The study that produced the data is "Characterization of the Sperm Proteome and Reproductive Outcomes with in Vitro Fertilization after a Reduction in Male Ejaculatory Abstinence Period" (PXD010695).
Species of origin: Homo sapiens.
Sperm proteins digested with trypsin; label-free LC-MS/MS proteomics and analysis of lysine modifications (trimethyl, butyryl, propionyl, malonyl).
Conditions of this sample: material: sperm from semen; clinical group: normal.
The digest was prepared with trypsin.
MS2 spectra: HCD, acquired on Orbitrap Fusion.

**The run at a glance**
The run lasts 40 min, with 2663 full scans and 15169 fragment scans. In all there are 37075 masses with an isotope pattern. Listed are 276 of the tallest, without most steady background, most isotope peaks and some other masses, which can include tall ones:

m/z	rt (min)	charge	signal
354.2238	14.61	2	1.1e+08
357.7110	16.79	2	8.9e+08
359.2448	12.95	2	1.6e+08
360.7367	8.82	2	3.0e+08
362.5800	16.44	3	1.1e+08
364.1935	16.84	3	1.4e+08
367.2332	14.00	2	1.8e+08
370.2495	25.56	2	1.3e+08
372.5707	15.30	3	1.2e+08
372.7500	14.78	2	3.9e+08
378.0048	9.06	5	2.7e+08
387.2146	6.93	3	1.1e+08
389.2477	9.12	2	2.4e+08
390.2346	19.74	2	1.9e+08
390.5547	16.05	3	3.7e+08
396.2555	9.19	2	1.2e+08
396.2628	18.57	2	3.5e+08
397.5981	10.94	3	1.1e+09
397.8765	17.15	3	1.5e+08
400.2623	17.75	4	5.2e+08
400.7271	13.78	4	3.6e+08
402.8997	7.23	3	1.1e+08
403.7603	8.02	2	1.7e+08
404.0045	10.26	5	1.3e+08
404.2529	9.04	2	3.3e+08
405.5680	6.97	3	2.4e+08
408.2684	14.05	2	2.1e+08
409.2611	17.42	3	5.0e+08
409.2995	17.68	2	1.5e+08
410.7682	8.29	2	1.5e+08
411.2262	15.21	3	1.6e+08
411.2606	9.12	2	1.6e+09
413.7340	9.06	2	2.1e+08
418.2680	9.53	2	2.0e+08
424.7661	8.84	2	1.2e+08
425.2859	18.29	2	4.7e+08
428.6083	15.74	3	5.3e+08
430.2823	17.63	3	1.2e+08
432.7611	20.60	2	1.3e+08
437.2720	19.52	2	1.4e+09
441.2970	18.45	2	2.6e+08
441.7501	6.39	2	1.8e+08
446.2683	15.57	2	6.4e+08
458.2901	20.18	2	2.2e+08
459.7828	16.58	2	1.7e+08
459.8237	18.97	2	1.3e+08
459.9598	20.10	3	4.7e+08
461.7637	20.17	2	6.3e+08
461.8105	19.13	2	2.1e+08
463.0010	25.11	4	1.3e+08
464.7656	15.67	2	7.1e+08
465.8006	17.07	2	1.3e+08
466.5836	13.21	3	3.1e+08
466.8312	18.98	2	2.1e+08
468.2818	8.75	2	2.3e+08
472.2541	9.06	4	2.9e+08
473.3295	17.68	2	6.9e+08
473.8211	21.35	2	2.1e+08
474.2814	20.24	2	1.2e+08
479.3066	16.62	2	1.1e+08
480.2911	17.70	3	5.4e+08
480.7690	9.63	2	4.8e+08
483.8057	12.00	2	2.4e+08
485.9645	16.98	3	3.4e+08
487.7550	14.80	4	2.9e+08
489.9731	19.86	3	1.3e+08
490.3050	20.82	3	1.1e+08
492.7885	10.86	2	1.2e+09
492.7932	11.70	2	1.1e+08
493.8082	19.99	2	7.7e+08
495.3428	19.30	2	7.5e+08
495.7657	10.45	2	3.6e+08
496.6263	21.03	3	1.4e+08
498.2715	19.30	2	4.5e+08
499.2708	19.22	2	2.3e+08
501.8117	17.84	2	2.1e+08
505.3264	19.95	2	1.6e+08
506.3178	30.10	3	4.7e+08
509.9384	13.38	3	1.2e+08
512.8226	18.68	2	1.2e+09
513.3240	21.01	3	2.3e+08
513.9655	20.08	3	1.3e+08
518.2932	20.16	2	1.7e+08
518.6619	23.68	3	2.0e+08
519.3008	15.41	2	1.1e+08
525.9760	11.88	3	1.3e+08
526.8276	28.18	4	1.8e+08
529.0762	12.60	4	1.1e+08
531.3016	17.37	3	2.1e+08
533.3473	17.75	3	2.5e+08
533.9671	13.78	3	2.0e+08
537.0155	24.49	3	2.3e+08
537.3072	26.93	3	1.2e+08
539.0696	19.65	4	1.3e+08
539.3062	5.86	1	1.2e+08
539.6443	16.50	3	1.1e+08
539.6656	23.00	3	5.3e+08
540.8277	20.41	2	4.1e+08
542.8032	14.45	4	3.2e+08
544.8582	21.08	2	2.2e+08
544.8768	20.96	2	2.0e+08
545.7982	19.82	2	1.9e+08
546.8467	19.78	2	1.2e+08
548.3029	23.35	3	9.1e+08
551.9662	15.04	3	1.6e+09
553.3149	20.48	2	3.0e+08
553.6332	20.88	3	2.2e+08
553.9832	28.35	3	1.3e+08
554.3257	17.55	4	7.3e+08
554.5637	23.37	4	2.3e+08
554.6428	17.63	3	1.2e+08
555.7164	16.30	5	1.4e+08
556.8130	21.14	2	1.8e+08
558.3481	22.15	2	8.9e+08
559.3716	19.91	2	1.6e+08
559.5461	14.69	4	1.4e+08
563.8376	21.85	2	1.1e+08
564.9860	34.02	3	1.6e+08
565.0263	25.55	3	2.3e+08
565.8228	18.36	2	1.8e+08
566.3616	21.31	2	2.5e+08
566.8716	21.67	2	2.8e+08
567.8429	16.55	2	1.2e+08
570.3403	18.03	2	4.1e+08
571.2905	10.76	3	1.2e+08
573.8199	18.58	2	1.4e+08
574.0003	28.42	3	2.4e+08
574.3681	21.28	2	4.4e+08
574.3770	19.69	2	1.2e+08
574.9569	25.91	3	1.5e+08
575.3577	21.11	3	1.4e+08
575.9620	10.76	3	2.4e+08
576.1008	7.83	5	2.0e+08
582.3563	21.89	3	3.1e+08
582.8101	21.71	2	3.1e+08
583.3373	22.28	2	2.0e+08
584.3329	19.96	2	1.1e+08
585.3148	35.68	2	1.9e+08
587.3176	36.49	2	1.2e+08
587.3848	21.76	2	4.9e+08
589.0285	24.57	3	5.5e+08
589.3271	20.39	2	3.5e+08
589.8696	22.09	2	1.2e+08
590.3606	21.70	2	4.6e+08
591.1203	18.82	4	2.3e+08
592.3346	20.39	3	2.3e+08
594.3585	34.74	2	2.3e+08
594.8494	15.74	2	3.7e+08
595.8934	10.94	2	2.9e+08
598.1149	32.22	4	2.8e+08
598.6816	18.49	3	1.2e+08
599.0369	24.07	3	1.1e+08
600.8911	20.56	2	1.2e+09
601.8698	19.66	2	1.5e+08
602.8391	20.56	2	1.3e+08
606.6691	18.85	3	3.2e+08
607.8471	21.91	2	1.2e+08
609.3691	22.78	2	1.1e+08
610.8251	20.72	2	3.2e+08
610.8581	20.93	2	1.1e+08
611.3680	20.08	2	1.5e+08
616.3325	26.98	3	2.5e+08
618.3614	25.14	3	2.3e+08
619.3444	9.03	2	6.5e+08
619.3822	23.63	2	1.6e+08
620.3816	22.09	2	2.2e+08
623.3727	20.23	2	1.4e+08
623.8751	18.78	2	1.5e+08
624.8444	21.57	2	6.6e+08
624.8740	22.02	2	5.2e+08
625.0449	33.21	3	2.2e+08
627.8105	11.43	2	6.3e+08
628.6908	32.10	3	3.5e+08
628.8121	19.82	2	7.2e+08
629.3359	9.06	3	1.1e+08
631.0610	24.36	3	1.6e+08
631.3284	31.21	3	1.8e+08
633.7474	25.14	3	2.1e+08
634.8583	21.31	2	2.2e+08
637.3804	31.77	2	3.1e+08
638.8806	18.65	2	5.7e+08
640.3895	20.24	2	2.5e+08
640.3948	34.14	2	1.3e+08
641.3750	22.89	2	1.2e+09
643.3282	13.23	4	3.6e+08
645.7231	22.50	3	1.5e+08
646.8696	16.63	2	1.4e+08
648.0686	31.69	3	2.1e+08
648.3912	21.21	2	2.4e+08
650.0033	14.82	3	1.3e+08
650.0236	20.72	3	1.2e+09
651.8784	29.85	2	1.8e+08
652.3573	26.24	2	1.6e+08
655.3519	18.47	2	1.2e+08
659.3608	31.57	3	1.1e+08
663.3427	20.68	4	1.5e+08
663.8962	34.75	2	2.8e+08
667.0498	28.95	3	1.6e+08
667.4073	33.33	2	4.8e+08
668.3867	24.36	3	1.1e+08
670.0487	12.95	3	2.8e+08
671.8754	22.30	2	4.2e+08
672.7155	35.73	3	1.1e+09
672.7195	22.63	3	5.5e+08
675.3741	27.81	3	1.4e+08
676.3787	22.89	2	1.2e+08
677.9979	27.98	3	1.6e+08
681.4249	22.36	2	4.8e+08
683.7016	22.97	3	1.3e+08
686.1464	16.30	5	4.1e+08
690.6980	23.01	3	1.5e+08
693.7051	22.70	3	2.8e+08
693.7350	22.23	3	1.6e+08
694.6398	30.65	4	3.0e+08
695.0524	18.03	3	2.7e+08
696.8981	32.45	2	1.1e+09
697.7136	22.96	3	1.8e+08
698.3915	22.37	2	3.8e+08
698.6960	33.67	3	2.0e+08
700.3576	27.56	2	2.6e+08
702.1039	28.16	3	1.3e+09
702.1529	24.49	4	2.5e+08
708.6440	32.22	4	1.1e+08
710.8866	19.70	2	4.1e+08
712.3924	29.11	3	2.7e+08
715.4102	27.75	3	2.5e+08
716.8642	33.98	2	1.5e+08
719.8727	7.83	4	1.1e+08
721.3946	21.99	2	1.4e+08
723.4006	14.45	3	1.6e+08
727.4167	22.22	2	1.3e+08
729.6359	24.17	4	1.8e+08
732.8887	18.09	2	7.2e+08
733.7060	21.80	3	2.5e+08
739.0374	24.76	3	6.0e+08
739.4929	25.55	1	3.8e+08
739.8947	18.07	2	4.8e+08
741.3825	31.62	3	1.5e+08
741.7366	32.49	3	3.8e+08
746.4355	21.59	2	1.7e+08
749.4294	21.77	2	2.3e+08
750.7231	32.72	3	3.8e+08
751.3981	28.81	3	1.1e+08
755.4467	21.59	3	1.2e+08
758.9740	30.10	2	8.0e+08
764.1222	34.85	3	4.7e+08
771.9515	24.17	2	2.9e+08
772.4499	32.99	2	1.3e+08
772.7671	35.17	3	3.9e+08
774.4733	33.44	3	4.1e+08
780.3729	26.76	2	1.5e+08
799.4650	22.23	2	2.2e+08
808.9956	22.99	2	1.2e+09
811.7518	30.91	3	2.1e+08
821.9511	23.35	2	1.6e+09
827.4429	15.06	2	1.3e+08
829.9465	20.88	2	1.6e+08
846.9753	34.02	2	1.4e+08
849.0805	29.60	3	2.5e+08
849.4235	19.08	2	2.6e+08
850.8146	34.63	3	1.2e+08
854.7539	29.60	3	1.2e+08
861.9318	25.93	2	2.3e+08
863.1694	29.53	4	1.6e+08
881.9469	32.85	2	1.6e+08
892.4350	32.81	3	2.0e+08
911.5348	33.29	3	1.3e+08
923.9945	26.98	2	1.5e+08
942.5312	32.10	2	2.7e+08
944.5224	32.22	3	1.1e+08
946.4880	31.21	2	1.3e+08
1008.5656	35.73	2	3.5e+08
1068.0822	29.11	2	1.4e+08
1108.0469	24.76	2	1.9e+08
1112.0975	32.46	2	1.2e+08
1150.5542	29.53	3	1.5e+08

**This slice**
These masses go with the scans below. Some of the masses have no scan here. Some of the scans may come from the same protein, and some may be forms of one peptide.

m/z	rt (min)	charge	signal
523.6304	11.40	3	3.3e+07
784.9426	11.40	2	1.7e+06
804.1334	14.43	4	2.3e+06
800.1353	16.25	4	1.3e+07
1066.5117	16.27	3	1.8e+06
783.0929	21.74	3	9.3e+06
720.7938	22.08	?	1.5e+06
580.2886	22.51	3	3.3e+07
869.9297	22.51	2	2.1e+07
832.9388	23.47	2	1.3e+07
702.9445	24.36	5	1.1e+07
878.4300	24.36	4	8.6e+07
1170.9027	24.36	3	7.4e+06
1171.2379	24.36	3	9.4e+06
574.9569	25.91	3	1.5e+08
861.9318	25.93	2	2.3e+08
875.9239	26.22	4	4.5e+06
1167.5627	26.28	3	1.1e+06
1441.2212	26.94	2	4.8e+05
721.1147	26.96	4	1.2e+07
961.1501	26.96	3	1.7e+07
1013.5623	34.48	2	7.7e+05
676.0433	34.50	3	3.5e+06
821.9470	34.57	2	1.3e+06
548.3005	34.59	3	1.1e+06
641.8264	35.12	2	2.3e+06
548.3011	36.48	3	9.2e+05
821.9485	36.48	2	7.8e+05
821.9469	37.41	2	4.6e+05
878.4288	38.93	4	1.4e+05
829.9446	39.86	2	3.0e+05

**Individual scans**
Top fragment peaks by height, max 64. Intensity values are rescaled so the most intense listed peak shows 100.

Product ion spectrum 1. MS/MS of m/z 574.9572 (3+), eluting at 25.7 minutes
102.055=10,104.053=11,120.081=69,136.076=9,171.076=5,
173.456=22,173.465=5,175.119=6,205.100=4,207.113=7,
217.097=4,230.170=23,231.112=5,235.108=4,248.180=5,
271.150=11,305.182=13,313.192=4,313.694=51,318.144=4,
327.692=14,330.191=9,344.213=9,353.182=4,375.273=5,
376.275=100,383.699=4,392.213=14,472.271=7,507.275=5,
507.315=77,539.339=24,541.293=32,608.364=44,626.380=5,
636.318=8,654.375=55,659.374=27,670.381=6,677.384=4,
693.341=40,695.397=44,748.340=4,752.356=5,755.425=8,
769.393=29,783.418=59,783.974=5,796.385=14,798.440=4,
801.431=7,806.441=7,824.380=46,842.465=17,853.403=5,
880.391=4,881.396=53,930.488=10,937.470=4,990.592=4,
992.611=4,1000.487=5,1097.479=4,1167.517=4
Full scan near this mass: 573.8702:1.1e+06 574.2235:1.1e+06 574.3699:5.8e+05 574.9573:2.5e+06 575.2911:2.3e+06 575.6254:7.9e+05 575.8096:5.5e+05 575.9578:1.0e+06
Annotation:
376.275	y1
507.315	y2
608.364	y3
695.397	y4
842.465	y5
344.213	b1
472.271	b2
752.356	b4
881.396	b5
677.384	y4-H2O
541.293	b3-H3PO4
654.375	b4-H3PO4
783.418	b5-H3PO4
930.488	b6-H3PO4
1097.479	b7-H2O
853.403	a5
207.113	internal FS-CO
217.097	internal FS-H2O
235.108	internal FS
102.055	E immonium
104.053	M immonium
120.081	F immonium
230.170	intact tag
Rank 1: (+229.16)-NQS(+79.97)LEFSTMK(+229.16) (0.99)
From: A-kinase anchor protein 4 (AKAP4, Q5JQC9)

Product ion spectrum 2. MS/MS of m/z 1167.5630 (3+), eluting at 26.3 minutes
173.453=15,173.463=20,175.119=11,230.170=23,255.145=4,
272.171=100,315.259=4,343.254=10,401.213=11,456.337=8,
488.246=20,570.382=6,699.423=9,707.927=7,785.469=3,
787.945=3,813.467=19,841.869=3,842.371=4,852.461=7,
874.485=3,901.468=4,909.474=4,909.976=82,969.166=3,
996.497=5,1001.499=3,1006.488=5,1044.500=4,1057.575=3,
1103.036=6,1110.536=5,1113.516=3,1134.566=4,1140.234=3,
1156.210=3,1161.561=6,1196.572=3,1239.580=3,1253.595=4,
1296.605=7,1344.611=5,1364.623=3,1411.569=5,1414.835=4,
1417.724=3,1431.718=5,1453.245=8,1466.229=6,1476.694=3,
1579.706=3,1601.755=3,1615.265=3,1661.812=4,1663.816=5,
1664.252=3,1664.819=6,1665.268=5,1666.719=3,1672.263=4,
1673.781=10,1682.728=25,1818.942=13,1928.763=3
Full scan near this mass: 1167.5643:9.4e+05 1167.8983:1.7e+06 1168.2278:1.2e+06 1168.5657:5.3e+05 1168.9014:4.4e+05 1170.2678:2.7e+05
Annotation:
175.119	y1
272.171	y2
401.213	y3
488.246	y4
996.497	y6
1110.536	y7
1239.580	y8
1296.605	y9
1682.728	y12
841.869	y12²⁺
1344.611	y18²⁺
1579.706	y22²⁺
343.254	b1
456.337	b2
570.382	b3
699.423	b4
813.467	b5
1057.575	b7
1414.835	b8
707.927	b8²⁺
787.945	b9²⁺
852.461	b10²⁺
1818.942	b11
909.976	b11²⁺
1103.036	b14²⁺
1431.718	b18²⁺
1615.265	b21²⁺
255.145	y2-NH3
901.468	b11-NH3²⁺
315.259	a1
785.469	a5
1161.561	precursor-H2O³⁺
1006.488	internal PFK(+229.16)C(+57.02)ED
230.170	intact tag
842.371	y12²⁺ M+1
Rank 1: (+229.16)-LLNENPFK(+229.16)C(+57.02)EDPC(+57.02)EGENK(+229.16)C(+47.98)SEPR (0.90)
From: A-kinase anchor protein 4 (AKAP4, Q5JQC9)

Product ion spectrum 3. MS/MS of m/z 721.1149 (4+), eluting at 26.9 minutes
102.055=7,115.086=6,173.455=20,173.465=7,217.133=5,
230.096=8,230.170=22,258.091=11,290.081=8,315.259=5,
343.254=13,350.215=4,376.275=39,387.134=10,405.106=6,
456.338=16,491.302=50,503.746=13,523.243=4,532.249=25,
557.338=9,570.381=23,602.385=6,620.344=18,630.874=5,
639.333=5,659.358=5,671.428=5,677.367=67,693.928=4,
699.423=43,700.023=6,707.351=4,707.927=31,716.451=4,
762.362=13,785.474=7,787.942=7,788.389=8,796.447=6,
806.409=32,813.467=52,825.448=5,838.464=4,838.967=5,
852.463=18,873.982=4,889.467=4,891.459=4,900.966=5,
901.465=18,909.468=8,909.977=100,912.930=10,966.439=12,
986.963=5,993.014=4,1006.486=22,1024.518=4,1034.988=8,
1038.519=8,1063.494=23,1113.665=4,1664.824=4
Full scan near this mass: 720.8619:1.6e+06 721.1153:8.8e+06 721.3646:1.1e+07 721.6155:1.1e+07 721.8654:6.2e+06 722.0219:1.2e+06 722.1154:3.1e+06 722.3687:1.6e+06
Relative to scan 2, this peptide measures about 619.24 Da lighter. The peaks in common include scan 2's b2, b3, b4, b5, b8²⁺, b9²⁺, b10²⁺ and b11²⁺. Shifted by that mass, divided by the ion's charge: that scan's y7 to 491.302 (y2 here), y8 to 620.344 (y3 here), y9 to 677.367 (y4 here), y12 to 1063.494 (y7 here), y12²⁺ to 532.249 (y7²⁺ here).
Annotation:
376.275	y1
491.302	y2
620.344	y3
677.367	y4
806.409	y5
966.439	y6
1063.494	y7
532.249	y7²⁺
912.930	y11²⁺
1034.988	y13²⁺
343.254	b1
456.338	b2
570.381	b3
699.423	b4
813.467	b5
707.927	b8²⁺
787.942	b9²⁺
852.463	b10²⁺
909.977	b11²⁺
1038.519	b13²⁺
659.358	y4-H2O
523.243	y7-H2O²⁺
796.447	b5-NH3
900.966	b11-H2O²⁺
901.465	b11-NH3²⁺
315.259	a1
671.428	a4
785.474	a5
230.096	internal PC(+57.02)-CO
258.091	internal PC(+57.02)
290.081	internal C(+57.02)E
387.134	internal PC(+57.02)E
405.106	internal C(+57.02)ED
602.385	internal PFK(+229.16)
762.362	internal K(+229.16)C(+57.02)ED
891.459	internal PFK(+229.16)C(+57.02)E
1006.486	internal PFK(+229.16)C(+57.02)ED
102.055	E immonium
230.170	intact tag
Rank 1: (+229.16)-LLNENPFK(+229.16)C(+57.02)EDPC(+57.02)EGEN(+0.98)K(+229.16) (0.99)
From: A-kinase anchor protein 4 (AKAP4, Q5JQC9)

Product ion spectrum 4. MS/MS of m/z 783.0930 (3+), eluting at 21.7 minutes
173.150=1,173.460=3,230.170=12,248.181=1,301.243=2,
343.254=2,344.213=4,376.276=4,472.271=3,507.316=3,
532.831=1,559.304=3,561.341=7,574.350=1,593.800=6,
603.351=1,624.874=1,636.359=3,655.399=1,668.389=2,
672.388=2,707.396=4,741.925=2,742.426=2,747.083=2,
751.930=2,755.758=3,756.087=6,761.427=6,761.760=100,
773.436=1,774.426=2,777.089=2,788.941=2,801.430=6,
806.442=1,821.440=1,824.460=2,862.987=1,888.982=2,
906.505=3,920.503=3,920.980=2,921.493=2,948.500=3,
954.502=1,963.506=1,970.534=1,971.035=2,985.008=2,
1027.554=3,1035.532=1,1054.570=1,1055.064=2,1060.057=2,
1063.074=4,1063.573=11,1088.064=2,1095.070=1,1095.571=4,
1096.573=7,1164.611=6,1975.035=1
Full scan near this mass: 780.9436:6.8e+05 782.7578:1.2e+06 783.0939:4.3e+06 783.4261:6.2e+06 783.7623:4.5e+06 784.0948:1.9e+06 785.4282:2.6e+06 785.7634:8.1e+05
Against scan 1, this peptide measures about 624.41 Da heavier. The peaks in common include scan 1's b1, b2, y1 and y2.
Annotation:
376.276	y1
507.316	y2
636.359	y3
707.396	y4
532.831	y5²⁺
344.213	b1
472.271	b2
559.304	b3
672.388	b4
801.430	b5
948.500	b6
1035.532	b7
920.980	b12²⁺
773.436	a5
920.503	a6
761.760	precursor-CH4SO³⁺
777.089	precursor-H2O³⁺
230.170	intact tag
Rank 1: (+229.16)-NQSLEFSTM(+15.99)K(+229.16)AEMK(+229.16) (0.99)
From: A-kinase anchor protein 4 (AKAP4, Q5JQC9)

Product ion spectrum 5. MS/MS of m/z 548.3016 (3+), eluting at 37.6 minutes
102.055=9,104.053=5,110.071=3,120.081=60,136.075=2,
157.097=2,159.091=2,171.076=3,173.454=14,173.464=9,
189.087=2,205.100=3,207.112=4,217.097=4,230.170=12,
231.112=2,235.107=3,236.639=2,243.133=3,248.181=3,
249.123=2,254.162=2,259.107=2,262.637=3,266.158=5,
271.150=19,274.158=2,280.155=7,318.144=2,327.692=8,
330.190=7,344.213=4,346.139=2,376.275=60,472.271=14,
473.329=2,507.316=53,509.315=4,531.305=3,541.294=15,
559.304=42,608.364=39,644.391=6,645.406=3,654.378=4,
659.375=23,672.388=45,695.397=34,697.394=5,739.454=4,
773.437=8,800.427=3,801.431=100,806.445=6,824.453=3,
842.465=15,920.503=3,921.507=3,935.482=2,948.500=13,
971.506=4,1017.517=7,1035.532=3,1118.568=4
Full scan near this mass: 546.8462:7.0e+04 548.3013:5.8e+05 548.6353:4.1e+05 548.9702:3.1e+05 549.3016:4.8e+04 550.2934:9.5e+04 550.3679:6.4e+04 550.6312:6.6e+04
Compared with scan 1, the neutral mass is about 79.97 Da lighter. Shared peaks include that scan's b1, b2, y1, y2, y3, y4 and y5. Moved by the same mass: scan 1's b4 to 672.388, b5 to 801.431.
Annotation:
376.275	y1
507.316	y2
254.162	y2²⁺
608.364	y3
695.397	y4
842.465	y5
971.506	y6
344.213	b1
472.271	b2
559.304	b3
672.388	b4
801.431	b5
948.500	b6
1035.532	b7
824.453	y5-H2O
541.294	b3-H2O
654.378	b4-H2O
1017.517	b7-H2O
1118.568	b8-H2O
531.305	a3
644.391	a4
773.437	a5
920.503	a6
171.076	internal ST-H2O
189.087	internal ST
207.112	internal FS-CO
217.097	internal FS-H2O
235.107	internal FS
243.133	internal LE
102.055	E immonium
104.053	M immonium
120.081	F immonium
230.170	intact tag
921.507	a6 M+1
Rank 1: (+229.16)-NQSLEFSTMK(+229.16) (0.99)
From: A-kinase anchor protein 4 (AKAP4, Q5JQC9)

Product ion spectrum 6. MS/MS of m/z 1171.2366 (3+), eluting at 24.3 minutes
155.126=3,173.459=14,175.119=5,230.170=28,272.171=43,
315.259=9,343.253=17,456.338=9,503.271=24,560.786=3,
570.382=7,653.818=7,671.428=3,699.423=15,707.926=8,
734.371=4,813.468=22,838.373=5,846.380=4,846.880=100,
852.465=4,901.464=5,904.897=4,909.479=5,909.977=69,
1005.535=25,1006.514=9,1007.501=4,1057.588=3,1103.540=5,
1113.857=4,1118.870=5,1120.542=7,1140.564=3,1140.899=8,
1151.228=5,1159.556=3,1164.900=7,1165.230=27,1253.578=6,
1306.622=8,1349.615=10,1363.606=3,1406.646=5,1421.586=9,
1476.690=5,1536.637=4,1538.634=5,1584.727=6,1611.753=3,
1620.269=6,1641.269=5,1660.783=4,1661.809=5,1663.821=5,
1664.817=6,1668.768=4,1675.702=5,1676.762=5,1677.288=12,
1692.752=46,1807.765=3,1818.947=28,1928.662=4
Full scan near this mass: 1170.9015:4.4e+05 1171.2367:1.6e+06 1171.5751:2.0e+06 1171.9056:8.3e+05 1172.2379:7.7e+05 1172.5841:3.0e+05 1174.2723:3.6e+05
Annotation:
175.119	y1
272.171	y2
1005.535	y6
503.271	y6²⁺
560.786	y7²⁺
1306.622	y9
653.818	y9²⁺
1692.752	y12
846.880	y12²⁺
1807.765	y13
1349.615	y18²⁺
1406.646	y19²⁺
1584.727	y22²⁺
343.253	b1
456.338	b2
570.382	b3
699.423	b4
813.468	b5
1057.588	b7
707.926	b8²⁺
852.465	b10²⁺
1818.947	b11
909.977	b11²⁺
1253.578	b17²⁺
1620.269	b21²⁺
1103.540	y7-NH3
838.373	y12-NH3²⁺
901.464	b11-NH3²⁺
1611.753	b21-NH3²⁺
315.259	a1
671.428	a4
1164.900	precursor-H2O³⁺
1165.230	precursor-NH3³⁺
734.371	internal K(+229.16)C(+57.02)SE
230.170	intact tag
Rank 1: (+229.16)-LLNENPFK(+229.16)C(+57.02)EDPC(+57.02)EGEN(+0.98)K(+229.16)C(+57.02)SEPR as its M+1 isotope (0.90)
From: A-kinase anchor protein 4 (AKAP4, Q5JQC9)

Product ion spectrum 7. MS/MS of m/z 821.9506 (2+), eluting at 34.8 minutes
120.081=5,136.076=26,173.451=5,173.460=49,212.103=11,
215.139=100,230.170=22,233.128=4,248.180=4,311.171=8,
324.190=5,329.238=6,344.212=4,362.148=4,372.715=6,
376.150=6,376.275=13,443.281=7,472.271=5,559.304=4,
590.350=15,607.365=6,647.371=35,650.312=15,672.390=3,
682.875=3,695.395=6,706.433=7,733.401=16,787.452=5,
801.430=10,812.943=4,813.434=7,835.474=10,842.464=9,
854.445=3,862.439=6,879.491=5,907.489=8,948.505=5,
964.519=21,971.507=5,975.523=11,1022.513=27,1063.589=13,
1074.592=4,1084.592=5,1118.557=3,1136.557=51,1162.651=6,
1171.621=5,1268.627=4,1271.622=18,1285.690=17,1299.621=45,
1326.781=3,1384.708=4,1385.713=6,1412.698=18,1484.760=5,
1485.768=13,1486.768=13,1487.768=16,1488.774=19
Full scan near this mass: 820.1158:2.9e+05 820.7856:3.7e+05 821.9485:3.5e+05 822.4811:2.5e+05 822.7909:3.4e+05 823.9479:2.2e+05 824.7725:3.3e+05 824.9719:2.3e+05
Same neutral mass as scan 5, in a different charge state, but 3 min earlier. Shared peaks include scan 5's b3, b4, b5, b6, y1, y4, y5 and y6.
Annotation:
376.275	y1
695.395	y4
842.464	y5
971.507	y6
1084.592	y7
1171.621	y8
344.212	b1
472.271	b2
559.304	b3
672.390	b4
801.430	b5
948.505	b6
590.350	y3-H2O
1118.557	b8-H2O
812.943	precursor-H2O²⁺
813.434	precursor-NH3²⁺
120.081	F immonium
230.170	intact tag
Rank 1: (+229.16)-NQSLEFSTMK(+229.16) (0.99)
From: A-kinase anchor protein 4 (AKAP4, Q5JQC9)

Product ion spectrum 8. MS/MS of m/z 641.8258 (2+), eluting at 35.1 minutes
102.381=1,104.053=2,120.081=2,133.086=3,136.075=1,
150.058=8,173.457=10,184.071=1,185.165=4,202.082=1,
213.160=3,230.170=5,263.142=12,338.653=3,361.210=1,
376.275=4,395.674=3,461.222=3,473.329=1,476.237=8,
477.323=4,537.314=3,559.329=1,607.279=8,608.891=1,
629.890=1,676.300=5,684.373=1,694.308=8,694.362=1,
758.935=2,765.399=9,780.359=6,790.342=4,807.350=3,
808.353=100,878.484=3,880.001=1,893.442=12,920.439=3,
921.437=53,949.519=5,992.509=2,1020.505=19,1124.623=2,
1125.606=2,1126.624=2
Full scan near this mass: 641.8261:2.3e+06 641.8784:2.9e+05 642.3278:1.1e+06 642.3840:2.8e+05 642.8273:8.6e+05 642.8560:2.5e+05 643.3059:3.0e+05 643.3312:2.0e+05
Annotation:
150.058	y1
263.142	y2
361.210	b1
476.237	b2
607.279	b3
694.308	b4
808.353	b5
921.437	b6
1020.505	b7
676.300	b4-H2O
790.342	b5-H2O
780.359	a5
893.442	a6
992.509	a7
184.071	internal SN-H2O
185.165	internal IV-CO
202.082	internal SN
213.160	internal IV
104.053	M immonium
230.170	intact tag
Rank 1: (+229.16)-MDMSNIVLM (0.99)
From: A-kinase anchor protein 4 (AKAP4, Q5JQC9)

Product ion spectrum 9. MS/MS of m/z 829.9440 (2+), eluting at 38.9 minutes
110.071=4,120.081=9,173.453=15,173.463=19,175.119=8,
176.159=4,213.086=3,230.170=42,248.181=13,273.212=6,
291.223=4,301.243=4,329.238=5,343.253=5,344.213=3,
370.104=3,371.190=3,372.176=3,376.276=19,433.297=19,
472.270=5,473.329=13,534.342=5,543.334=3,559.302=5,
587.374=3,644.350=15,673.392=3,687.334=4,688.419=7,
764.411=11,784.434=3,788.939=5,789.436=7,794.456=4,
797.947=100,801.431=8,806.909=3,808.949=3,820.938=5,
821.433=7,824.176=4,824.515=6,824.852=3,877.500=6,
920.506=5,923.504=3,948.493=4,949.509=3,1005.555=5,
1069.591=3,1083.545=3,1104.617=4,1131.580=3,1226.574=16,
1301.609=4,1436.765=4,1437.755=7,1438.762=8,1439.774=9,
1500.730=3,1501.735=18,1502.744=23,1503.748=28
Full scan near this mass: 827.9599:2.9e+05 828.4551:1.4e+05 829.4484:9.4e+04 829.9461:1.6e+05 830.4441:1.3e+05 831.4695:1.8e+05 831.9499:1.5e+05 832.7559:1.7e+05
Relative to scan 7, this peptide measures about 15.99 Da heavier. Recurring here: scan 7's b1, b2, b3, b5, b6 and y1.
Annotation:
376.276	y1
344.213	b1
472.270	b2
559.302	b3
801.431	b5
948.493	b6
794.456	y5-CH4SO
923.504	y6-CH4SO
920.506	a6
797.947	precursor-CH4SO²⁺
820.938	precursor-H2O²⁺
821.433	precursor-NH3²⁺
120.081	F immonium
230.170	intact tag
Rank 1: (+229.16)-NQSLEFSTM(+15.99)K(+229.16) (0.90)
From: A-kinase anchor protein 4 (AKAP4, Q5JQC9)

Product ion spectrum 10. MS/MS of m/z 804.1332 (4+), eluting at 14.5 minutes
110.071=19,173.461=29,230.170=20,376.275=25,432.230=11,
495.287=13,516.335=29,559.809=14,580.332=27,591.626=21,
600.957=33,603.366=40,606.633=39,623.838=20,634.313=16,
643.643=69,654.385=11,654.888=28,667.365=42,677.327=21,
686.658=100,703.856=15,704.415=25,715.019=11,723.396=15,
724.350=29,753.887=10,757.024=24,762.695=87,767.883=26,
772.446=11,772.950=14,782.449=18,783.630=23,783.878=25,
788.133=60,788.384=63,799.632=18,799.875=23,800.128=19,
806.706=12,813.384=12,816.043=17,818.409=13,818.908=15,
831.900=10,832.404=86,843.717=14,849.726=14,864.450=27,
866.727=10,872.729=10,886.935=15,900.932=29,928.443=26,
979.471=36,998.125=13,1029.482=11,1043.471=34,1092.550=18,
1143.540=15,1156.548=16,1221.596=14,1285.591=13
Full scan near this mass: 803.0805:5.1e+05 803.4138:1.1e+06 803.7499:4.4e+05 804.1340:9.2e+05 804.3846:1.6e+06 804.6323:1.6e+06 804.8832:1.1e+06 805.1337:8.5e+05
Annotation:
376.275	y1
580.332	y3
667.365	y4
928.443	y6
1043.471	y7
1156.548	y8
1285.591	y9
432.230	b2
495.287	b5²⁺
559.809	b6²⁺
623.838	b7²⁺
703.856	b8²⁺
767.883	b9²⁺
832.404	b10²⁺
900.932	b11²⁺
600.957	b11³⁺
643.643	b12³⁺
1029.482	b13²⁺
686.658	b13³⁺
724.350	b14³⁺
1143.540	b15²⁺
762.695	b15³⁺
816.043	b16³⁺
849.726	b17³⁺
516.335	y3-CH4SO
603.366	y4-CH4SO
704.415	y5-CH4SO
864.450	y6-CH4SO
979.471	y7-CH4SO
1092.550	y8-CH4SO
1221.596	y9-CH4SO
788.133	precursor-CH4SO⁴⁺
799.632	precursor-H2O⁴⁺
799.875	precursor-NH3⁴⁺
110.071	H immonium
230.170	intact tag
788.384	precursor-CH4SO⁴⁺ M+1
800.128	precursor-NH3⁴⁺ M+1
Rank 1: (+229.16)-SDK(+229.16)AEEQC(+57.02)QEHQELDC(+57.02)TSGM(+15.99)K(+229.16) (0.99)
From: A-kinase anchor protein 4 (AKAP4, Q5JQC9)

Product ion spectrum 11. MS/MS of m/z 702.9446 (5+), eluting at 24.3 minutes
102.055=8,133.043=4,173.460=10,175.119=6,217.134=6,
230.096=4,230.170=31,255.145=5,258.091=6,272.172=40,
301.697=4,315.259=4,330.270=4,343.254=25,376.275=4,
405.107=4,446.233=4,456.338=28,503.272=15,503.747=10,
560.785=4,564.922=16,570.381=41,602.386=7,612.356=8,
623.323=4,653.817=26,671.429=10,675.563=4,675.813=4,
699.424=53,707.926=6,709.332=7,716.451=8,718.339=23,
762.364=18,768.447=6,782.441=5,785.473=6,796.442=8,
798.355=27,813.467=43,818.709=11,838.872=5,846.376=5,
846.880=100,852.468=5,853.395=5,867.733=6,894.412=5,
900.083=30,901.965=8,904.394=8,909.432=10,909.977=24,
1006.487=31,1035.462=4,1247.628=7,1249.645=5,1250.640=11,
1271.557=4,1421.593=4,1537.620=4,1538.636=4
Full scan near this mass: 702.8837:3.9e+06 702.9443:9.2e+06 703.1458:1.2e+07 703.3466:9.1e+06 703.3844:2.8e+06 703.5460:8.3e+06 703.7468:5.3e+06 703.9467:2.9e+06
Relative to scan 3, the neutral mass is about 629.26 Da heavier. Shared peaks include scan 3's b1, b2, b3, b4, b5, b8²⁺, b10²⁺ and b11²⁺. Moved by the same mass, divided by the ion's charge: that scan's y7²⁺ to 846.880 (y12²⁺ here).
Annotation:
175.119	y1
272.172	y2
503.272	y6²⁺
560.785	y7²⁺
653.817	y9²⁺
718.339	y10²⁺
798.355	y11²⁺
846.880	y12²⁺
564.922	y12³⁺
904.394	y13²⁺
818.709	y16³⁺
867.733	y17³⁺
900.083	y18³⁺
343.254	b1
456.338	b2
570.381	b3
699.424	b4
813.467	b5
707.926	b8²⁺
852.468	b10²⁺
909.977	b11²⁺
255.145	y2-NH3
709.332	y10-H2O²⁺
796.442	b5-NH3
315.259	a1
671.429	a4
785.473	a5
230.096	internal PC(+57.02)-CO
258.091	internal PC(+57.02)
405.107	internal C(+57.02)ED
602.386	internal PFK(+229.16)
762.364	internal K(+229.16)C(+57.02)ED
1006.487	internal PFK(+229.16)C(+57.02)ED
102.055	E immonium
133.043	C(cam) immonium
230.170	intact tag
Rank 1: (+229.16)-LLNENPFK(+229.16)C(+57.02)EDPC(+57.02)EGEN(+0.98)K(+229.16)C(+57.02)SEPR (0.98)
From: A-kinase anchor protein 4 (AKAP4, Q5JQC9)

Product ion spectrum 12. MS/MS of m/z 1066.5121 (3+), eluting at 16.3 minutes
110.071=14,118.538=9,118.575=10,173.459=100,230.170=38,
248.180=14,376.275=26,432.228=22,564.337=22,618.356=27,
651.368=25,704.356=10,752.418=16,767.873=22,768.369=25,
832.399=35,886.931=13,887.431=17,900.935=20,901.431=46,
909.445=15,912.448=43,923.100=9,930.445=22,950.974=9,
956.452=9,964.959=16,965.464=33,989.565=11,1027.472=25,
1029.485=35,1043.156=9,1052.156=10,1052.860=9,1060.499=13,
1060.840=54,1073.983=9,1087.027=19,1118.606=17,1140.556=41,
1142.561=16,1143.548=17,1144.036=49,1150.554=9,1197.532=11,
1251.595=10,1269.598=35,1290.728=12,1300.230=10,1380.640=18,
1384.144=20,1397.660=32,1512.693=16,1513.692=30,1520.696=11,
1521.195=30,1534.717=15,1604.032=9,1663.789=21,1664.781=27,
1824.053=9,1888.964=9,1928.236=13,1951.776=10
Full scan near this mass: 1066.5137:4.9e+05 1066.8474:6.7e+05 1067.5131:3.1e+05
Against scan 10, the neutral mass is about 15.99 Da lighter. Recurring here: that scan's b2, b9²⁺, b10²⁺, b11²⁺, b13²⁺ and y1. Shifted by that mass: that scan's y3 to 564.337, y4 to 651.368, y6 to 912.448, y7 to 1027.472, y8 to 1140.556.
Annotation:
376.275	y1
564.337	y3
651.368	y4
752.418	y5
912.448	y6
1027.472	y7
1140.556	y8
1269.598	y9
1397.660	y10
1534.717	y11
432.228	b2
989.565	b5
1118.606	b6
767.873	b9²⁺
1663.789	b10
832.399	b10²⁺
900.935	b11²⁺
964.959	b12²⁺
1029.485	b13²⁺
1251.595	y9-H2O
1380.640	y10-NH3
956.452	b12-NH3²⁺
1060.499	precursor-H2O³⁺
1060.840	precursor-NH3³⁺
110.071	H immonium
230.170	intact tag
768.369	b9²⁺ M+1
965.464	b12²⁺ M+1
1664.781	b10 M+1
Rank 1: (+229.16)-SDK(+229.16)AEEQC(+57.02)QEHQELDC(+57.02)TSGMK(+229.16) (0.99)
From: A-kinase anchor protein 4 (AKAP4, Q5JQC9)

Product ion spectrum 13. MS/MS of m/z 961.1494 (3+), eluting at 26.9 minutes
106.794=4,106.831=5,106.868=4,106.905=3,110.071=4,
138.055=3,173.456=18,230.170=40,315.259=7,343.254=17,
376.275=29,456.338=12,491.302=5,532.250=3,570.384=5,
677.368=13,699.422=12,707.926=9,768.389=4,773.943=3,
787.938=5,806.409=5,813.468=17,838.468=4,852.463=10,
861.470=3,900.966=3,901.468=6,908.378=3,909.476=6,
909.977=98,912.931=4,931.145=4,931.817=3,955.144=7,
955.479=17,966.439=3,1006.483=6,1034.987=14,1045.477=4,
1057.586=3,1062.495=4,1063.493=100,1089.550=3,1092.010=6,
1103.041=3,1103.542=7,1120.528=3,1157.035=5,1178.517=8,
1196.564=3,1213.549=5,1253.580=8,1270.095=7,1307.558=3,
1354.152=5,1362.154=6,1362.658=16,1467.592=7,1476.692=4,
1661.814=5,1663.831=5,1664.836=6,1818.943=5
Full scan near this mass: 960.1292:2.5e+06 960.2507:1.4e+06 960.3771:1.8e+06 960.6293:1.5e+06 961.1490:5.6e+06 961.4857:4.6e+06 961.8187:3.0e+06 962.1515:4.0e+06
Same neutral mass as scan 3, at another charge and at about the same time. Recurring here: scan 3's y2, y4, y5, y6, y7, y7²⁺, y11²⁺ and y13²⁺.
Annotation:
376.275	y1
491.302	y2
677.368	y4
806.409	y5
966.439	y6
1063.493	y7
532.250	y7²⁺
1178.517	y8
1307.558	y9
1467.592	y10
912.931	y11²⁺
1034.987	y13²⁺
1092.010	y14²⁺
1213.549	y16²⁺
1270.095	y17²⁺
343.254	b1
456.338	b2
570.384	b3
699.422	b4
813.468	b5
1057.586	b7
707.926	b8²⁺
787.938	b9²⁺
852.463	b10²⁺
1818.943	b11
909.977	b11²⁺
1103.041	b14²⁺
1253.580	b17²⁺
1045.477	y7-H2O
900.966	b11-H2O²⁺
901.468	b11-NH3²⁺
315.259	a1
955.144	precursor-H2O³⁺
955.479	precursor-NH3³⁺
1006.483	internal PFK(+229.16)C(+57.02)ED
230.170	intact tag
1103.542	b14²⁺ M+1
Rank 1: (+229.16)-LLNENPFK(+229.16)C(+57.02)EDPC(+57.02)EGEN(+0.98)K(+229.16) (0.99)
From: A-kinase anchor protein 4 (AKAP4, Q5JQC9)

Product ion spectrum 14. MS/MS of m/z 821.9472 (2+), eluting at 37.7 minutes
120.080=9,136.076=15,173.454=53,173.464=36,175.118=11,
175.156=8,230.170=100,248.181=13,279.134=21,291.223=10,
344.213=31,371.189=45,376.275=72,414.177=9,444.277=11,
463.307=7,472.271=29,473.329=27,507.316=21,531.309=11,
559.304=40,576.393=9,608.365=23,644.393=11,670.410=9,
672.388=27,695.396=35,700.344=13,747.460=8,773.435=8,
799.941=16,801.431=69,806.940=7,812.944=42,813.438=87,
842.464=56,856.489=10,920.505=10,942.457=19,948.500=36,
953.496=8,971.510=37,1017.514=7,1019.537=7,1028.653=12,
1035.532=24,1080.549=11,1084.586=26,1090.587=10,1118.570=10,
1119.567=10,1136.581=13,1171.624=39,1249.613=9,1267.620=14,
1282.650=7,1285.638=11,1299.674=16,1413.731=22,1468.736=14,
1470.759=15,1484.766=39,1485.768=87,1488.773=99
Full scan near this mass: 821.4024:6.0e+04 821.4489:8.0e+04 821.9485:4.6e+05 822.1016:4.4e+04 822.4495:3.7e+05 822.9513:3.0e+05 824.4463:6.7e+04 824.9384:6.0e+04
Same neutral mass as scan 5, at another charge and at about the same time. The peaks in common include scan 5's b6, b7, y1, y2, y3, y4, y5 and y6.
Annotation:
376.275	y1
507.316	y2
608.365	y3
695.396	y4
842.464	y5
971.510	y6
1084.586	y7
1171.624	y8
1299.674	y9
344.213	b1
472.271	b2
559.304	b3
672.388	b4
801.431	b5
948.500	b6
1035.532	b7
1136.581	b8
1267.620	b9
953.496	y6-H2O
1282.650	y9-NH3
1017.514	b7-H2O
1118.570	b8-H2O
1249.613	b9-H2O
444.277	a2
531.309	a3
644.393	a4
773.435	a5
920.505	a6
812.944	precursor-H2O²⁺
813.438	precursor-NH3²⁺
120.080	F immonium
230.170	intact tag
1119.567	b8-H2O M+1
Rank 1: (+229.16)-NQSLEFSTMK(+229.16) (0.99)
From: A-kinase anchor protein 4 (AKAP4, Q5JQC9)

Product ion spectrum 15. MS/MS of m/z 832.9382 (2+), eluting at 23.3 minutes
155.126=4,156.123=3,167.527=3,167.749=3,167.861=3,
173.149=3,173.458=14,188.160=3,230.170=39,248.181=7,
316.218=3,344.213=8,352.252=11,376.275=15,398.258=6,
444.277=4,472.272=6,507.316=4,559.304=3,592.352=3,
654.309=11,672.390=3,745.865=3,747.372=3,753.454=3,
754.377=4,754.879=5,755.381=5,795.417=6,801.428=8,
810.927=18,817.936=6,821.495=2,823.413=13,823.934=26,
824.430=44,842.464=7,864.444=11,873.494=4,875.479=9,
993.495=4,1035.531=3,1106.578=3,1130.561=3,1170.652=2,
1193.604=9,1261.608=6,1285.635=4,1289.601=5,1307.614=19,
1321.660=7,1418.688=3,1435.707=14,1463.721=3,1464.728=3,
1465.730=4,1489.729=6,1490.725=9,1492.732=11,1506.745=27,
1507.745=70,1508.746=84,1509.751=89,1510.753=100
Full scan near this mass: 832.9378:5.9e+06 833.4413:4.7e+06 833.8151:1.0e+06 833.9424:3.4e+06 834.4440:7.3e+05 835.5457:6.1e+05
Compared with scan 7, the neutral mass is about 21.98 Da heavier. The peaks in common include that scan's b1, b2, b3, b4, y1 and y5. Shifted by that mass: that scan's b5 to 823.413, y6 to 993.495, y7 to 1106.578, y8 to 1193.604.
Annotation:
376.275	y1
507.316	y2
842.464	y5
993.495	y6
1106.578	y7
1193.604	y8
1321.660	y9
344.213	b1
472.272	b2
559.304	b3
672.390	b4
823.413	b5
1289.601	b9
316.218	a1
444.277	a2
795.417	a5
1261.608	a9
823.934	precursor-H2O²⁺
824.430	precursor-NH3²⁺
230.170	intact tag
Rank 1: (+229.16)-NQSLEFSTMK(+229.16) with a sodium ion in place of a proton (+21.982 Da) (unlocalised) (0.75)
From: A-kinase anchor protein 4 (AKAP4, Q5JQC9), if the peptide is right

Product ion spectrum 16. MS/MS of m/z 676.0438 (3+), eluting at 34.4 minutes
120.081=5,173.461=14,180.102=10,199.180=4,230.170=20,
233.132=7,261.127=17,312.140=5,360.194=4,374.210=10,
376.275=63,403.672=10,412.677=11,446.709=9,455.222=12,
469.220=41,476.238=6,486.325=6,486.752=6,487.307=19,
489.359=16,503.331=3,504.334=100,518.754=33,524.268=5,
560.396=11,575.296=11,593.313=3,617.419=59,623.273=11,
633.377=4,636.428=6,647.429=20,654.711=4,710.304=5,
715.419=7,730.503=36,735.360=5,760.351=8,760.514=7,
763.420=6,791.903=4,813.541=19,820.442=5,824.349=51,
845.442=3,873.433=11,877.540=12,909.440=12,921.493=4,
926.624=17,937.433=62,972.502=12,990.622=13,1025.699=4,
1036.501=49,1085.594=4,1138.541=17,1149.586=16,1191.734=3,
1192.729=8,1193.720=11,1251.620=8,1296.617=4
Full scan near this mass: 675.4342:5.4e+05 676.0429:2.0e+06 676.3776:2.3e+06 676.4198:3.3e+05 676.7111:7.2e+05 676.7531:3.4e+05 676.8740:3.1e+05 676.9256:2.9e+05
Annotation:
376.275	y1
504.334	y2
617.419	y3
730.503	y4
877.540	y5
990.622	y6
476.238	b2
623.273	b3
710.304	b4
824.349	b5
937.433	b6
1036.501	b7
1149.586	b8
1296.617	b9
486.325	y2-H2O
487.307	y2-NH3
813.541	y5-CH4SO
926.624	y6-CH4SO
1025.699	y7-CH4SO
760.351	b5-CH4SO
873.433	b6-CH4SO
972.502	b7-CH4SO
909.440	a6
654.711	precursor-CH4SO³⁺
233.132	internal LM(+15.99)-CO
261.127	internal LM(+15.99)
360.194	internal VLM(+15.99)
374.210	internal LM(+15.99)L
230.170	intact tag
Rank 1: (+229.16)-MDM(+15.99)SNIVLM(+15.99)LIQK(+229.16) (0.95)
From: A-kinase anchor protein 4 (AKAP4, Q5JQC9)

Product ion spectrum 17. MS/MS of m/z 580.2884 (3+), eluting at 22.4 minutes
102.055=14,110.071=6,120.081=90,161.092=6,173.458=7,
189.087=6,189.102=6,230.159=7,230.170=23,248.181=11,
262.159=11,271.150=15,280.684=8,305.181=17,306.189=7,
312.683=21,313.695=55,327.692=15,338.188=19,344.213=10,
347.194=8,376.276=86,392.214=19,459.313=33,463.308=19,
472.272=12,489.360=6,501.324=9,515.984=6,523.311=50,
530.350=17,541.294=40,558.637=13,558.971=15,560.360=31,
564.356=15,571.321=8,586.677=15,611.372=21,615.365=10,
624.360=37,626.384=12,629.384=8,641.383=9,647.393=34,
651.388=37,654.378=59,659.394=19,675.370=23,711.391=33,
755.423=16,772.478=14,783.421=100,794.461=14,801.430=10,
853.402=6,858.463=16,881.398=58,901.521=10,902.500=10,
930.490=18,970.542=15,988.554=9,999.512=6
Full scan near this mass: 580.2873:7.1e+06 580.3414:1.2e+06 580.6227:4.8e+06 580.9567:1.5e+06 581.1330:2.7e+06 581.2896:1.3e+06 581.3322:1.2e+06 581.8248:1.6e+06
Against scan 1, the neutral mass is about 15.99 Da heavier. Recurring here: that scan's b1, b2, b5 and y1. Moved by the same mass: that scan's y2 to 523.311, y3 to 624.360, y4 to 711.391, y5 to 858.463.
Annotation:
376.276	y1
523.311	y2
262.159	y2²⁺
624.360	y3
312.683	y3²⁺
711.391	y4
858.463	y5
344.213	b1
472.272	b2
881.398	b5
459.313	y2-CH4SO
230.159	y2-CH4SO²⁺
560.360	y3-CH4SO
280.684	y3-CH4SO²⁺
647.393	y4-CH4SO
347.194	y4-H2O²⁺
794.461	y5-CH4SO
541.294	b3-H3PO4
654.378	b4-H3PO4
783.421	b5-H3PO4
930.490	b6-H3PO4
853.402	a5
161.092	internal ST-CO
189.087	internal ST
102.055	E immonium
120.081	F immonium
230.170	intact tag
Rank 1: (+229.16)-NQS(+79.97)LEFSTM(+15.99)K(+229.16) (0.99)
From: A-kinase anchor protein 4 (AKAP4, Q5JQC9)

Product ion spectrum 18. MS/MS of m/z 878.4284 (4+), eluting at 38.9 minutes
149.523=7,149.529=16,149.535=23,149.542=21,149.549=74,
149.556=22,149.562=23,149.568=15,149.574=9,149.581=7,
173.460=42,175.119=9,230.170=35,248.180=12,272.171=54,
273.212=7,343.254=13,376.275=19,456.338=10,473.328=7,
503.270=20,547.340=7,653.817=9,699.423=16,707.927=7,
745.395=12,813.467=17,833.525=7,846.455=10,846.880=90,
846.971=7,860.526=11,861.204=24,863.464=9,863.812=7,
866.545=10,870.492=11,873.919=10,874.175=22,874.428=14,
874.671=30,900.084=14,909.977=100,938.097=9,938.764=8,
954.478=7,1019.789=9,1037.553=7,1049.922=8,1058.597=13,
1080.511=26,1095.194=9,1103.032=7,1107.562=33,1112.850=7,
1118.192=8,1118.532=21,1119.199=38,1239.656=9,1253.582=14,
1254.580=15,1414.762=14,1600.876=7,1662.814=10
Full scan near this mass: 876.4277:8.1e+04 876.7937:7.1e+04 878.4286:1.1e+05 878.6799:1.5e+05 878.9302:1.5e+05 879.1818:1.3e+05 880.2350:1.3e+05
Same neutral mass as scan 11, at another charge, but 15 min later. The peaks in common include scan 11's b8²⁺, b11²⁺, y1, y2, y6²⁺, y9²⁺, y12²⁺ and y18³⁺.
Annotation:
175.119	y1
272.171	y2
503.270	y6²⁺
653.817	y9²⁺
846.880	y12²⁺
900.084	y18³⁺
938.097	y19³⁺
343.254	b1
456.338	b2
699.423	b4
813.467	b5
707.927	b8²⁺
909.977	b11²⁺
1103.032	b14²⁺
1253.582	b17²⁺
1080.511	b21³⁺
873.919	precursor-H2O⁴⁺
874.175	precursor-NH3⁴⁺
230.170	intact tag
874.428	precursor-NH3⁴⁺ M+1
874.671	precursor-NH3⁴⁺ M+2
Rank 1: (+229.16)-LLNENPFK(+229.16)C(+57.02)EDPC(+57.02)EGEN(+0.98)K(+229.16)C(+57.02)SEPR (0.90)
From: A-kinase anchor protein 4 (AKAP4, Q5JQC9)

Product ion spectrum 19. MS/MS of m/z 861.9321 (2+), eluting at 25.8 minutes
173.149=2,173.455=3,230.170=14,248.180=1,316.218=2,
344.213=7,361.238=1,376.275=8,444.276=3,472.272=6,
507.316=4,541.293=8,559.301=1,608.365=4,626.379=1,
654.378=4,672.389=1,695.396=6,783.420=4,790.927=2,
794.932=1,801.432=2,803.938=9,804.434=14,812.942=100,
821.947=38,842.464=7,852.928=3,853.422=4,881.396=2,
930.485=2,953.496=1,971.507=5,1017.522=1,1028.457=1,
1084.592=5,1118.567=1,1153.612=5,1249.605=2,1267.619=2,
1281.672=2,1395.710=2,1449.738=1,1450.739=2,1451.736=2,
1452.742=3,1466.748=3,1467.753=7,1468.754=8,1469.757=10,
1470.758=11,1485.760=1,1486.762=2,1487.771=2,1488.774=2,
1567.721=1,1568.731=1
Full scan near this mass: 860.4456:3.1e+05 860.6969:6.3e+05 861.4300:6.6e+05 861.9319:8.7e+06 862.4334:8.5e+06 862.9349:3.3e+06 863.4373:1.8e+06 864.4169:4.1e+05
The same neutral mass as scan 1, at another charge and at about the same time. The peaks in common include that scan's b1, b2, b5, y1, y2, y3, y4 and y5.
Annotation:
376.275	y1
507.316	y2
608.365	y3
695.396	y4
842.464	y5
971.507	y6
1084.592	y7
344.213	b1
472.272	b2
881.396	b5
1028.457	b6
953.496	y6-H2O
1153.612	y8-H3PO4
1281.672	y9-H3PO4
541.293	b3-H3PO4
654.378	b4-H3PO4
783.420	b5-H3PO4
930.485	b6-H3PO4
1017.522	b7-H3PO4
1118.567	b8-H3PO4
1249.605	b9-H3PO4
316.218	a1
444.276	a2
812.942	precursor-H3PO4²⁺
852.928	precursor-H2O²⁺
853.422	precursor-NH3²⁺
230.170	intact tag
Rank 1: (+229.16)-NQS(+79.97)LEFSTMK(+229.16) (0.99)
From: A-kinase anchor protein 4 (AKAP4, Q5JQC9)

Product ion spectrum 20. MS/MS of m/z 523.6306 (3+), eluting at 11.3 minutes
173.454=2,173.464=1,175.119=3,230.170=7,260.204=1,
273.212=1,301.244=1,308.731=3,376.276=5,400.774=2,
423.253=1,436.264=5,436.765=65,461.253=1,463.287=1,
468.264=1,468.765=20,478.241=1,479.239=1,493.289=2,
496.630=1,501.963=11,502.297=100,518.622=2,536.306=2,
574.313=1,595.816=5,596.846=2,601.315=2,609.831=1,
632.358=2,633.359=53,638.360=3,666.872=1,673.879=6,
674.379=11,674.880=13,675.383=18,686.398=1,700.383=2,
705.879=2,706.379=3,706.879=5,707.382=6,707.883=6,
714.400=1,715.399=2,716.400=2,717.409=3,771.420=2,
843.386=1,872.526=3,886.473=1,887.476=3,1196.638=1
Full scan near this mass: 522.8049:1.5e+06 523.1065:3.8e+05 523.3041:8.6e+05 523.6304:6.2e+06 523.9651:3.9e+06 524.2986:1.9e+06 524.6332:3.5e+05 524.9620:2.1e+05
Annotation:
376.276	y1
536.306	y2
633.359	y3
596.846	y6²⁺
468.765	b4²⁺
872.526	b4-CH4SO
502.297	precursor-CH4SO³⁺
230.170	intact tag
Rank 1: (+229.16)-M(+15.99)K(+229.16)SDPC(+57.02)K(+229.16) (0.99)
From: A-kinase anchor protein 4 (AKAP4, Q5JQC9)
Probable co-eluting peptide: (+229.16)-EGNAVAVR, 2+, precursor 522.80. Ions: y1 175.119, b4 601.315, y7 686.398, b5 700.383, b6 771.420

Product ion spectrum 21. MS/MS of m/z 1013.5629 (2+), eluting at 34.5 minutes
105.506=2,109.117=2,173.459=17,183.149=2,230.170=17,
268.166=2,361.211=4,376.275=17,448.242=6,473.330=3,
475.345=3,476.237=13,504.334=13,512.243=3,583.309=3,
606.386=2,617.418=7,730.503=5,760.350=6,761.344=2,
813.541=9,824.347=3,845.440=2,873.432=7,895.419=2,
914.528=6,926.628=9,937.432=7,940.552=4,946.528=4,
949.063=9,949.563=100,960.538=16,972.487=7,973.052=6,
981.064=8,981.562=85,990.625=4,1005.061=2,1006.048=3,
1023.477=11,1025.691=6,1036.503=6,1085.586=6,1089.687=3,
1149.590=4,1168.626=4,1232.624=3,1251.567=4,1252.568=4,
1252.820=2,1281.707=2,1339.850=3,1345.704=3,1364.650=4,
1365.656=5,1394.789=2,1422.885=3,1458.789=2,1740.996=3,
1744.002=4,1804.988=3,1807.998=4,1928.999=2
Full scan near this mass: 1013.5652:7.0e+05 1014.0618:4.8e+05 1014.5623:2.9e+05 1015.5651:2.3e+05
Same neutral mass as scan 16, in a different charge state and at about the same time. Shared peaks include that scan's b6, b7, b8, y1, y2, y3, y4 and y6.
Annotation:
376.275	y1
504.334	y2
617.418	y3
730.503	y4
990.625	y6
1089.687	y7
361.211	b1
476.237	b2
824.347	b5
937.432	b6
1036.503	b7
1149.590	b8
813.541	y5-CH4SO
926.628	y6-CH4SO
1025.691	y7-CH4SO
1252.820	y9-CH4SO
1339.850	y10-CH4SO
760.350	b5-CH4SO
873.432	b6-CH4SO
1085.586	b8-CH4SO
1232.624	b9-CH4SO
1345.704	b10-CH4SO
1458.789	b11-CH4SO
448.242	a2
981.562	precursor-CH4SO²⁺
230.170	intact tag
Rank 1: (+229.16)-MDM(+15.99)SNIVLM(+15.99)LIQK(+229.16) (0.99)
From: A-kinase anchor protein 4 (AKAP4, Q5JQC9)

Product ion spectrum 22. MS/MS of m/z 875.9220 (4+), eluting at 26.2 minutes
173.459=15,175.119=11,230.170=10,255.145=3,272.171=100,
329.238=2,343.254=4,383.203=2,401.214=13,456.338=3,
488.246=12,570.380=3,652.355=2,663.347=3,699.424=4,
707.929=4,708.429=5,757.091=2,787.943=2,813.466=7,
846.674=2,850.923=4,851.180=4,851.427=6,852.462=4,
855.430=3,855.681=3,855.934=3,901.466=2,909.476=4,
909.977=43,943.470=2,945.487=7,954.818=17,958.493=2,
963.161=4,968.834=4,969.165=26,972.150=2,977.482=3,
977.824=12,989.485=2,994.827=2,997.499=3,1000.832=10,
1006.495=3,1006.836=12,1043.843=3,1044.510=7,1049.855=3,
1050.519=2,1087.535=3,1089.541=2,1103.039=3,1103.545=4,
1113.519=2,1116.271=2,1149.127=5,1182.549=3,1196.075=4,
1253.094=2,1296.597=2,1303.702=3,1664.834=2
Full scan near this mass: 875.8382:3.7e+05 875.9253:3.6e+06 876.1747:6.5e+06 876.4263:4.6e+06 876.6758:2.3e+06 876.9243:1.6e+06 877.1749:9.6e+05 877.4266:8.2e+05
The same neutral mass as scan 2, in a different charge state and at about the same time. Recurring here: scan 2's b10²⁺, b11²⁺, b14²⁺, y1, y2, y3, y4 and y9.
Annotation:
175.119	y1
272.171	y2
401.214	y3
488.246	y4
1296.597	y9
343.254	b1
456.338	b2
570.380	b3
699.424	b4
813.466	b5
707.929	b8²⁺
787.943	b9²⁺
852.462	b10²⁺
909.977	b11²⁺
1103.039	b14²⁺
1196.075	b16²⁺
1253.094	b17²⁺
954.818	b18³⁺
255.145	y2-NH3
383.203	y3-H2O
901.466	b11-NH3²⁺
230.170	intact tag
708.429	b8²⁺ M+1
1103.545	b14²⁺ M+1
Rank 1: (+229.16)-LLNENPFK(+229.16)C(+57.02)EDPC(+57.02)EGENK(+229.16)C(+47.98)SEPR (0.90)
From: A-kinase anchor protein 4 (AKAP4, Q5JQC9)

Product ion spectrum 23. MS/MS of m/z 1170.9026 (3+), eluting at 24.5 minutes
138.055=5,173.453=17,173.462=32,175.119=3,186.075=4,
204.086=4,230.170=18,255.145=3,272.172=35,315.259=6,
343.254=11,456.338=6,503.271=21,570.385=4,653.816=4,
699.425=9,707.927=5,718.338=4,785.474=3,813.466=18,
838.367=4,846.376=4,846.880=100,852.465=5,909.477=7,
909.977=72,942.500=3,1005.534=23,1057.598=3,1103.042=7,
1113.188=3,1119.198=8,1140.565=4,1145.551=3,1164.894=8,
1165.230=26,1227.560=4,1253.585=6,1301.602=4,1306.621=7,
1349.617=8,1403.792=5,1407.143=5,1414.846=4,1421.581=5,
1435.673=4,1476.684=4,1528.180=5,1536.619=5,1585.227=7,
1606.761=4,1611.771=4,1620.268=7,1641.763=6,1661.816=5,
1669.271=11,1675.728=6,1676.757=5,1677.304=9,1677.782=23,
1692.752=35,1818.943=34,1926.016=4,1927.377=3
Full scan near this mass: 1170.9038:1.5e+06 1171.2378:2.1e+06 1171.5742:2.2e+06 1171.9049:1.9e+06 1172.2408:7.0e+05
Same neutral mass as scan 11, at another charge and at about the same time. The peaks in common include that scan's b10²⁺, b11²⁺, y1, y2, y6²⁺, y9²⁺, y10²⁺ and y12²⁺.
Annotation:
175.119	y1
272.172	y2
1005.534	y6
503.271	y6²⁺
1306.621	y9
653.816	y9²⁺
1435.673	y10
718.338	y10²⁺
1692.752	y12
846.880	y12²⁺
1227.560	y16²⁺
1349.617	y18²⁺
1528.180	y21²⁺
343.254	b1
456.338	b2
570.385	b3
699.425	b4
813.466	b5
1414.846	b8
707.927	b8²⁺
852.465	b10²⁺
1818.943	b11
909.977	b11²⁺
1103.042	b14²⁺
1253.585	b17²⁺
1620.268	b21²⁺
255.145	y2-NH3
1675.728	y12-NH3
838.367	y12-NH3²⁺
315.259	a1
785.474	a5
1164.894	precursor-H2O³⁺
1165.230	precursor-NH3³⁺
230.170	intact tag
Rank 1: (+229.16)-LLNENPFK(+229.16)C(+57.02)EDPC(+57.02)EGEN(+0.98)K(+229.16)C(+57.02)SEPR (0.99)
From: A-kinase anchor protein 4 (AKAP4, Q5JQC9)

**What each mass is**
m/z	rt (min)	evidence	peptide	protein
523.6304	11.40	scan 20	(+229.16)-M(+15.99)K(+229.16)SDPC(+57.02)K(+229.16)	AKAP4
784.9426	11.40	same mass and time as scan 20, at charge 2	(+229.16)-M(+15.99)K(+229.16)SDPC(+57.02)K(+229.16)	AKAP4
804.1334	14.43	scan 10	(+229.16)-SDK(+229.16)AEEQC(+57.02)QEHQELDC(+57.02)TSGM(+15.99)K(+229.16)	AKAP4
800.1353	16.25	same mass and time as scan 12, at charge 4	(+229.16)-SDK(+229.16)AEEQC(+57.02)QEHQELDC(+57.02)TSGMK(+229.16)	AKAP4
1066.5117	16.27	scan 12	(+229.16)-SDK(+229.16)AEEQC(+57.02)QEHQELDC(+57.02)TSGMK(+229.16)	AKAP4
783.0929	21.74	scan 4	(+229.16)-NQSLEFSTM(+15.99)K(+229.16)AEMK(+229.16)	AKAP4
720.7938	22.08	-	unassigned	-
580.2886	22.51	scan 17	(+229.16)-NQS(+79.97)LEFSTM(+15.99)K(+229.16)	AKAP4
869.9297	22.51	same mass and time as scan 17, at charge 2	(+229.16)-NQS(+79.97)LEFSTM(+15.99)K(+229.16)	AKAP4
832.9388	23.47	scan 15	(+229.16)-NQSLEFSTMK(+229.16) plus a sodium ion in place of a proton (+21.982 Da), site not determined (uncertain)	AKAP4, if the peptide is right
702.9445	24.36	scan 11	(+229.16)-LLNENPFK(+229.16)C(+57.02)EDPC(+57.02)EGEN(+0.98)K(+229.16)C(+57.02)SEPR	AKAP4
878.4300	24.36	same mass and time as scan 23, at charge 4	(+229.16)-LLNENPFK(+229.16)C(+57.02)EDPC(+57.02)EGEN(+0.98)K(+229.16)C(+57.02)SEPR	AKAP4
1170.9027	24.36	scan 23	(+229.16)-LLNENPFK(+229.16)C(+57.02)EDPC(+57.02)EGEN(+0.98)K(+229.16)C(+57.02)SEPR	AKAP4
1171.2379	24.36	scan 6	(+229.16)-LLNENPFK(+229.16)C(+57.02)EDPC(+57.02)EGEN(+0.98)K(+229.16)C(+57.02)SEPR as its M+1 isotope	AKAP4
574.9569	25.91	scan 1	(+229.16)-NQS(+79.97)LEFSTMK(+229.16)	AKAP4
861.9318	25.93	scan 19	(+229.16)-NQS(+79.97)LEFSTMK(+229.16)	AKAP4
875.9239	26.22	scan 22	(+229.16)-LLNENPFK(+229.16)C(+57.02)EDPC(+57.02)EGENK(+229.16)C(+47.98)SEPR	AKAP4
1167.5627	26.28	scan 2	(+229.16)-LLNENPFK(+229.16)C(+57.02)EDPC(+57.02)EGENK(+229.16)C(+47.98)SEPR	AKAP4
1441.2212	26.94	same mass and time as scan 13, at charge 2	(+229.16)-LLNENPFK(+229.16)C(+57.02)EDPC(+57.02)EGEN(+0.98)K(+229.16)	AKAP4
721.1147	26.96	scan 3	(+229.16)-LLNENPFK(+229.16)C(+57.02)EDPC(+57.02)EGEN(+0.98)K(+229.16)	AKAP4
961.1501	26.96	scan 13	(+229.16)-LLNENPFK(+229.16)C(+57.02)EDPC(+57.02)EGEN(+0.98)K(+229.16)	AKAP4
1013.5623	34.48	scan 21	(+229.16)-MDM(+15.99)SNIVLM(+15.99)LIQK(+229.16)	AKAP4
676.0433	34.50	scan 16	(+229.16)-MDM(+15.99)SNIVLM(+15.99)LIQK(+229.16)	AKAP4
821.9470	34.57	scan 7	(+229.16)-NQSLEFSTMK(+229.16)	AKAP4
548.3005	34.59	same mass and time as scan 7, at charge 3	(+229.16)-NQSLEFSTMK(+229.16)	AKAP4
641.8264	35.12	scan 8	(+229.16)-MDMSNIVLM	AKAP4
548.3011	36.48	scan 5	(+229.16)-NQSLEFSTMK(+229.16)	AKAP4
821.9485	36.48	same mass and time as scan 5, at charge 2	(+229.16)-NQSLEFSTMK(+229.16)	AKAP4
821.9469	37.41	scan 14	(+229.16)-NQSLEFSTMK(+229.16)	AKAP4
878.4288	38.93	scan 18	(+229.16)-LLNENPFK(+229.16)C(+57.02)EDPC(+57.02)EGEN(+0.98)K(+229.16)C(+57.02)SEPR	AKAP4
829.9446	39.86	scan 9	(+229.16)-NQSLEFSTM(+15.99)K(+229.16)	AKAP4

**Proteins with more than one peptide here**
- Scans 1, 2, 3, 4, 5, 6, 7, 8, 9, 10, 11, 12, 13, 14, 16, 17, 18, 19, 20, 21, 22 and 23: 8 peptides of A-kinase anchor protein 4 (AKAP4, Q5JQC9). These scans cover residues 462-475, 482-488, 624-659 and 670-690 of its 854 residues. Scan 15 may belong here too.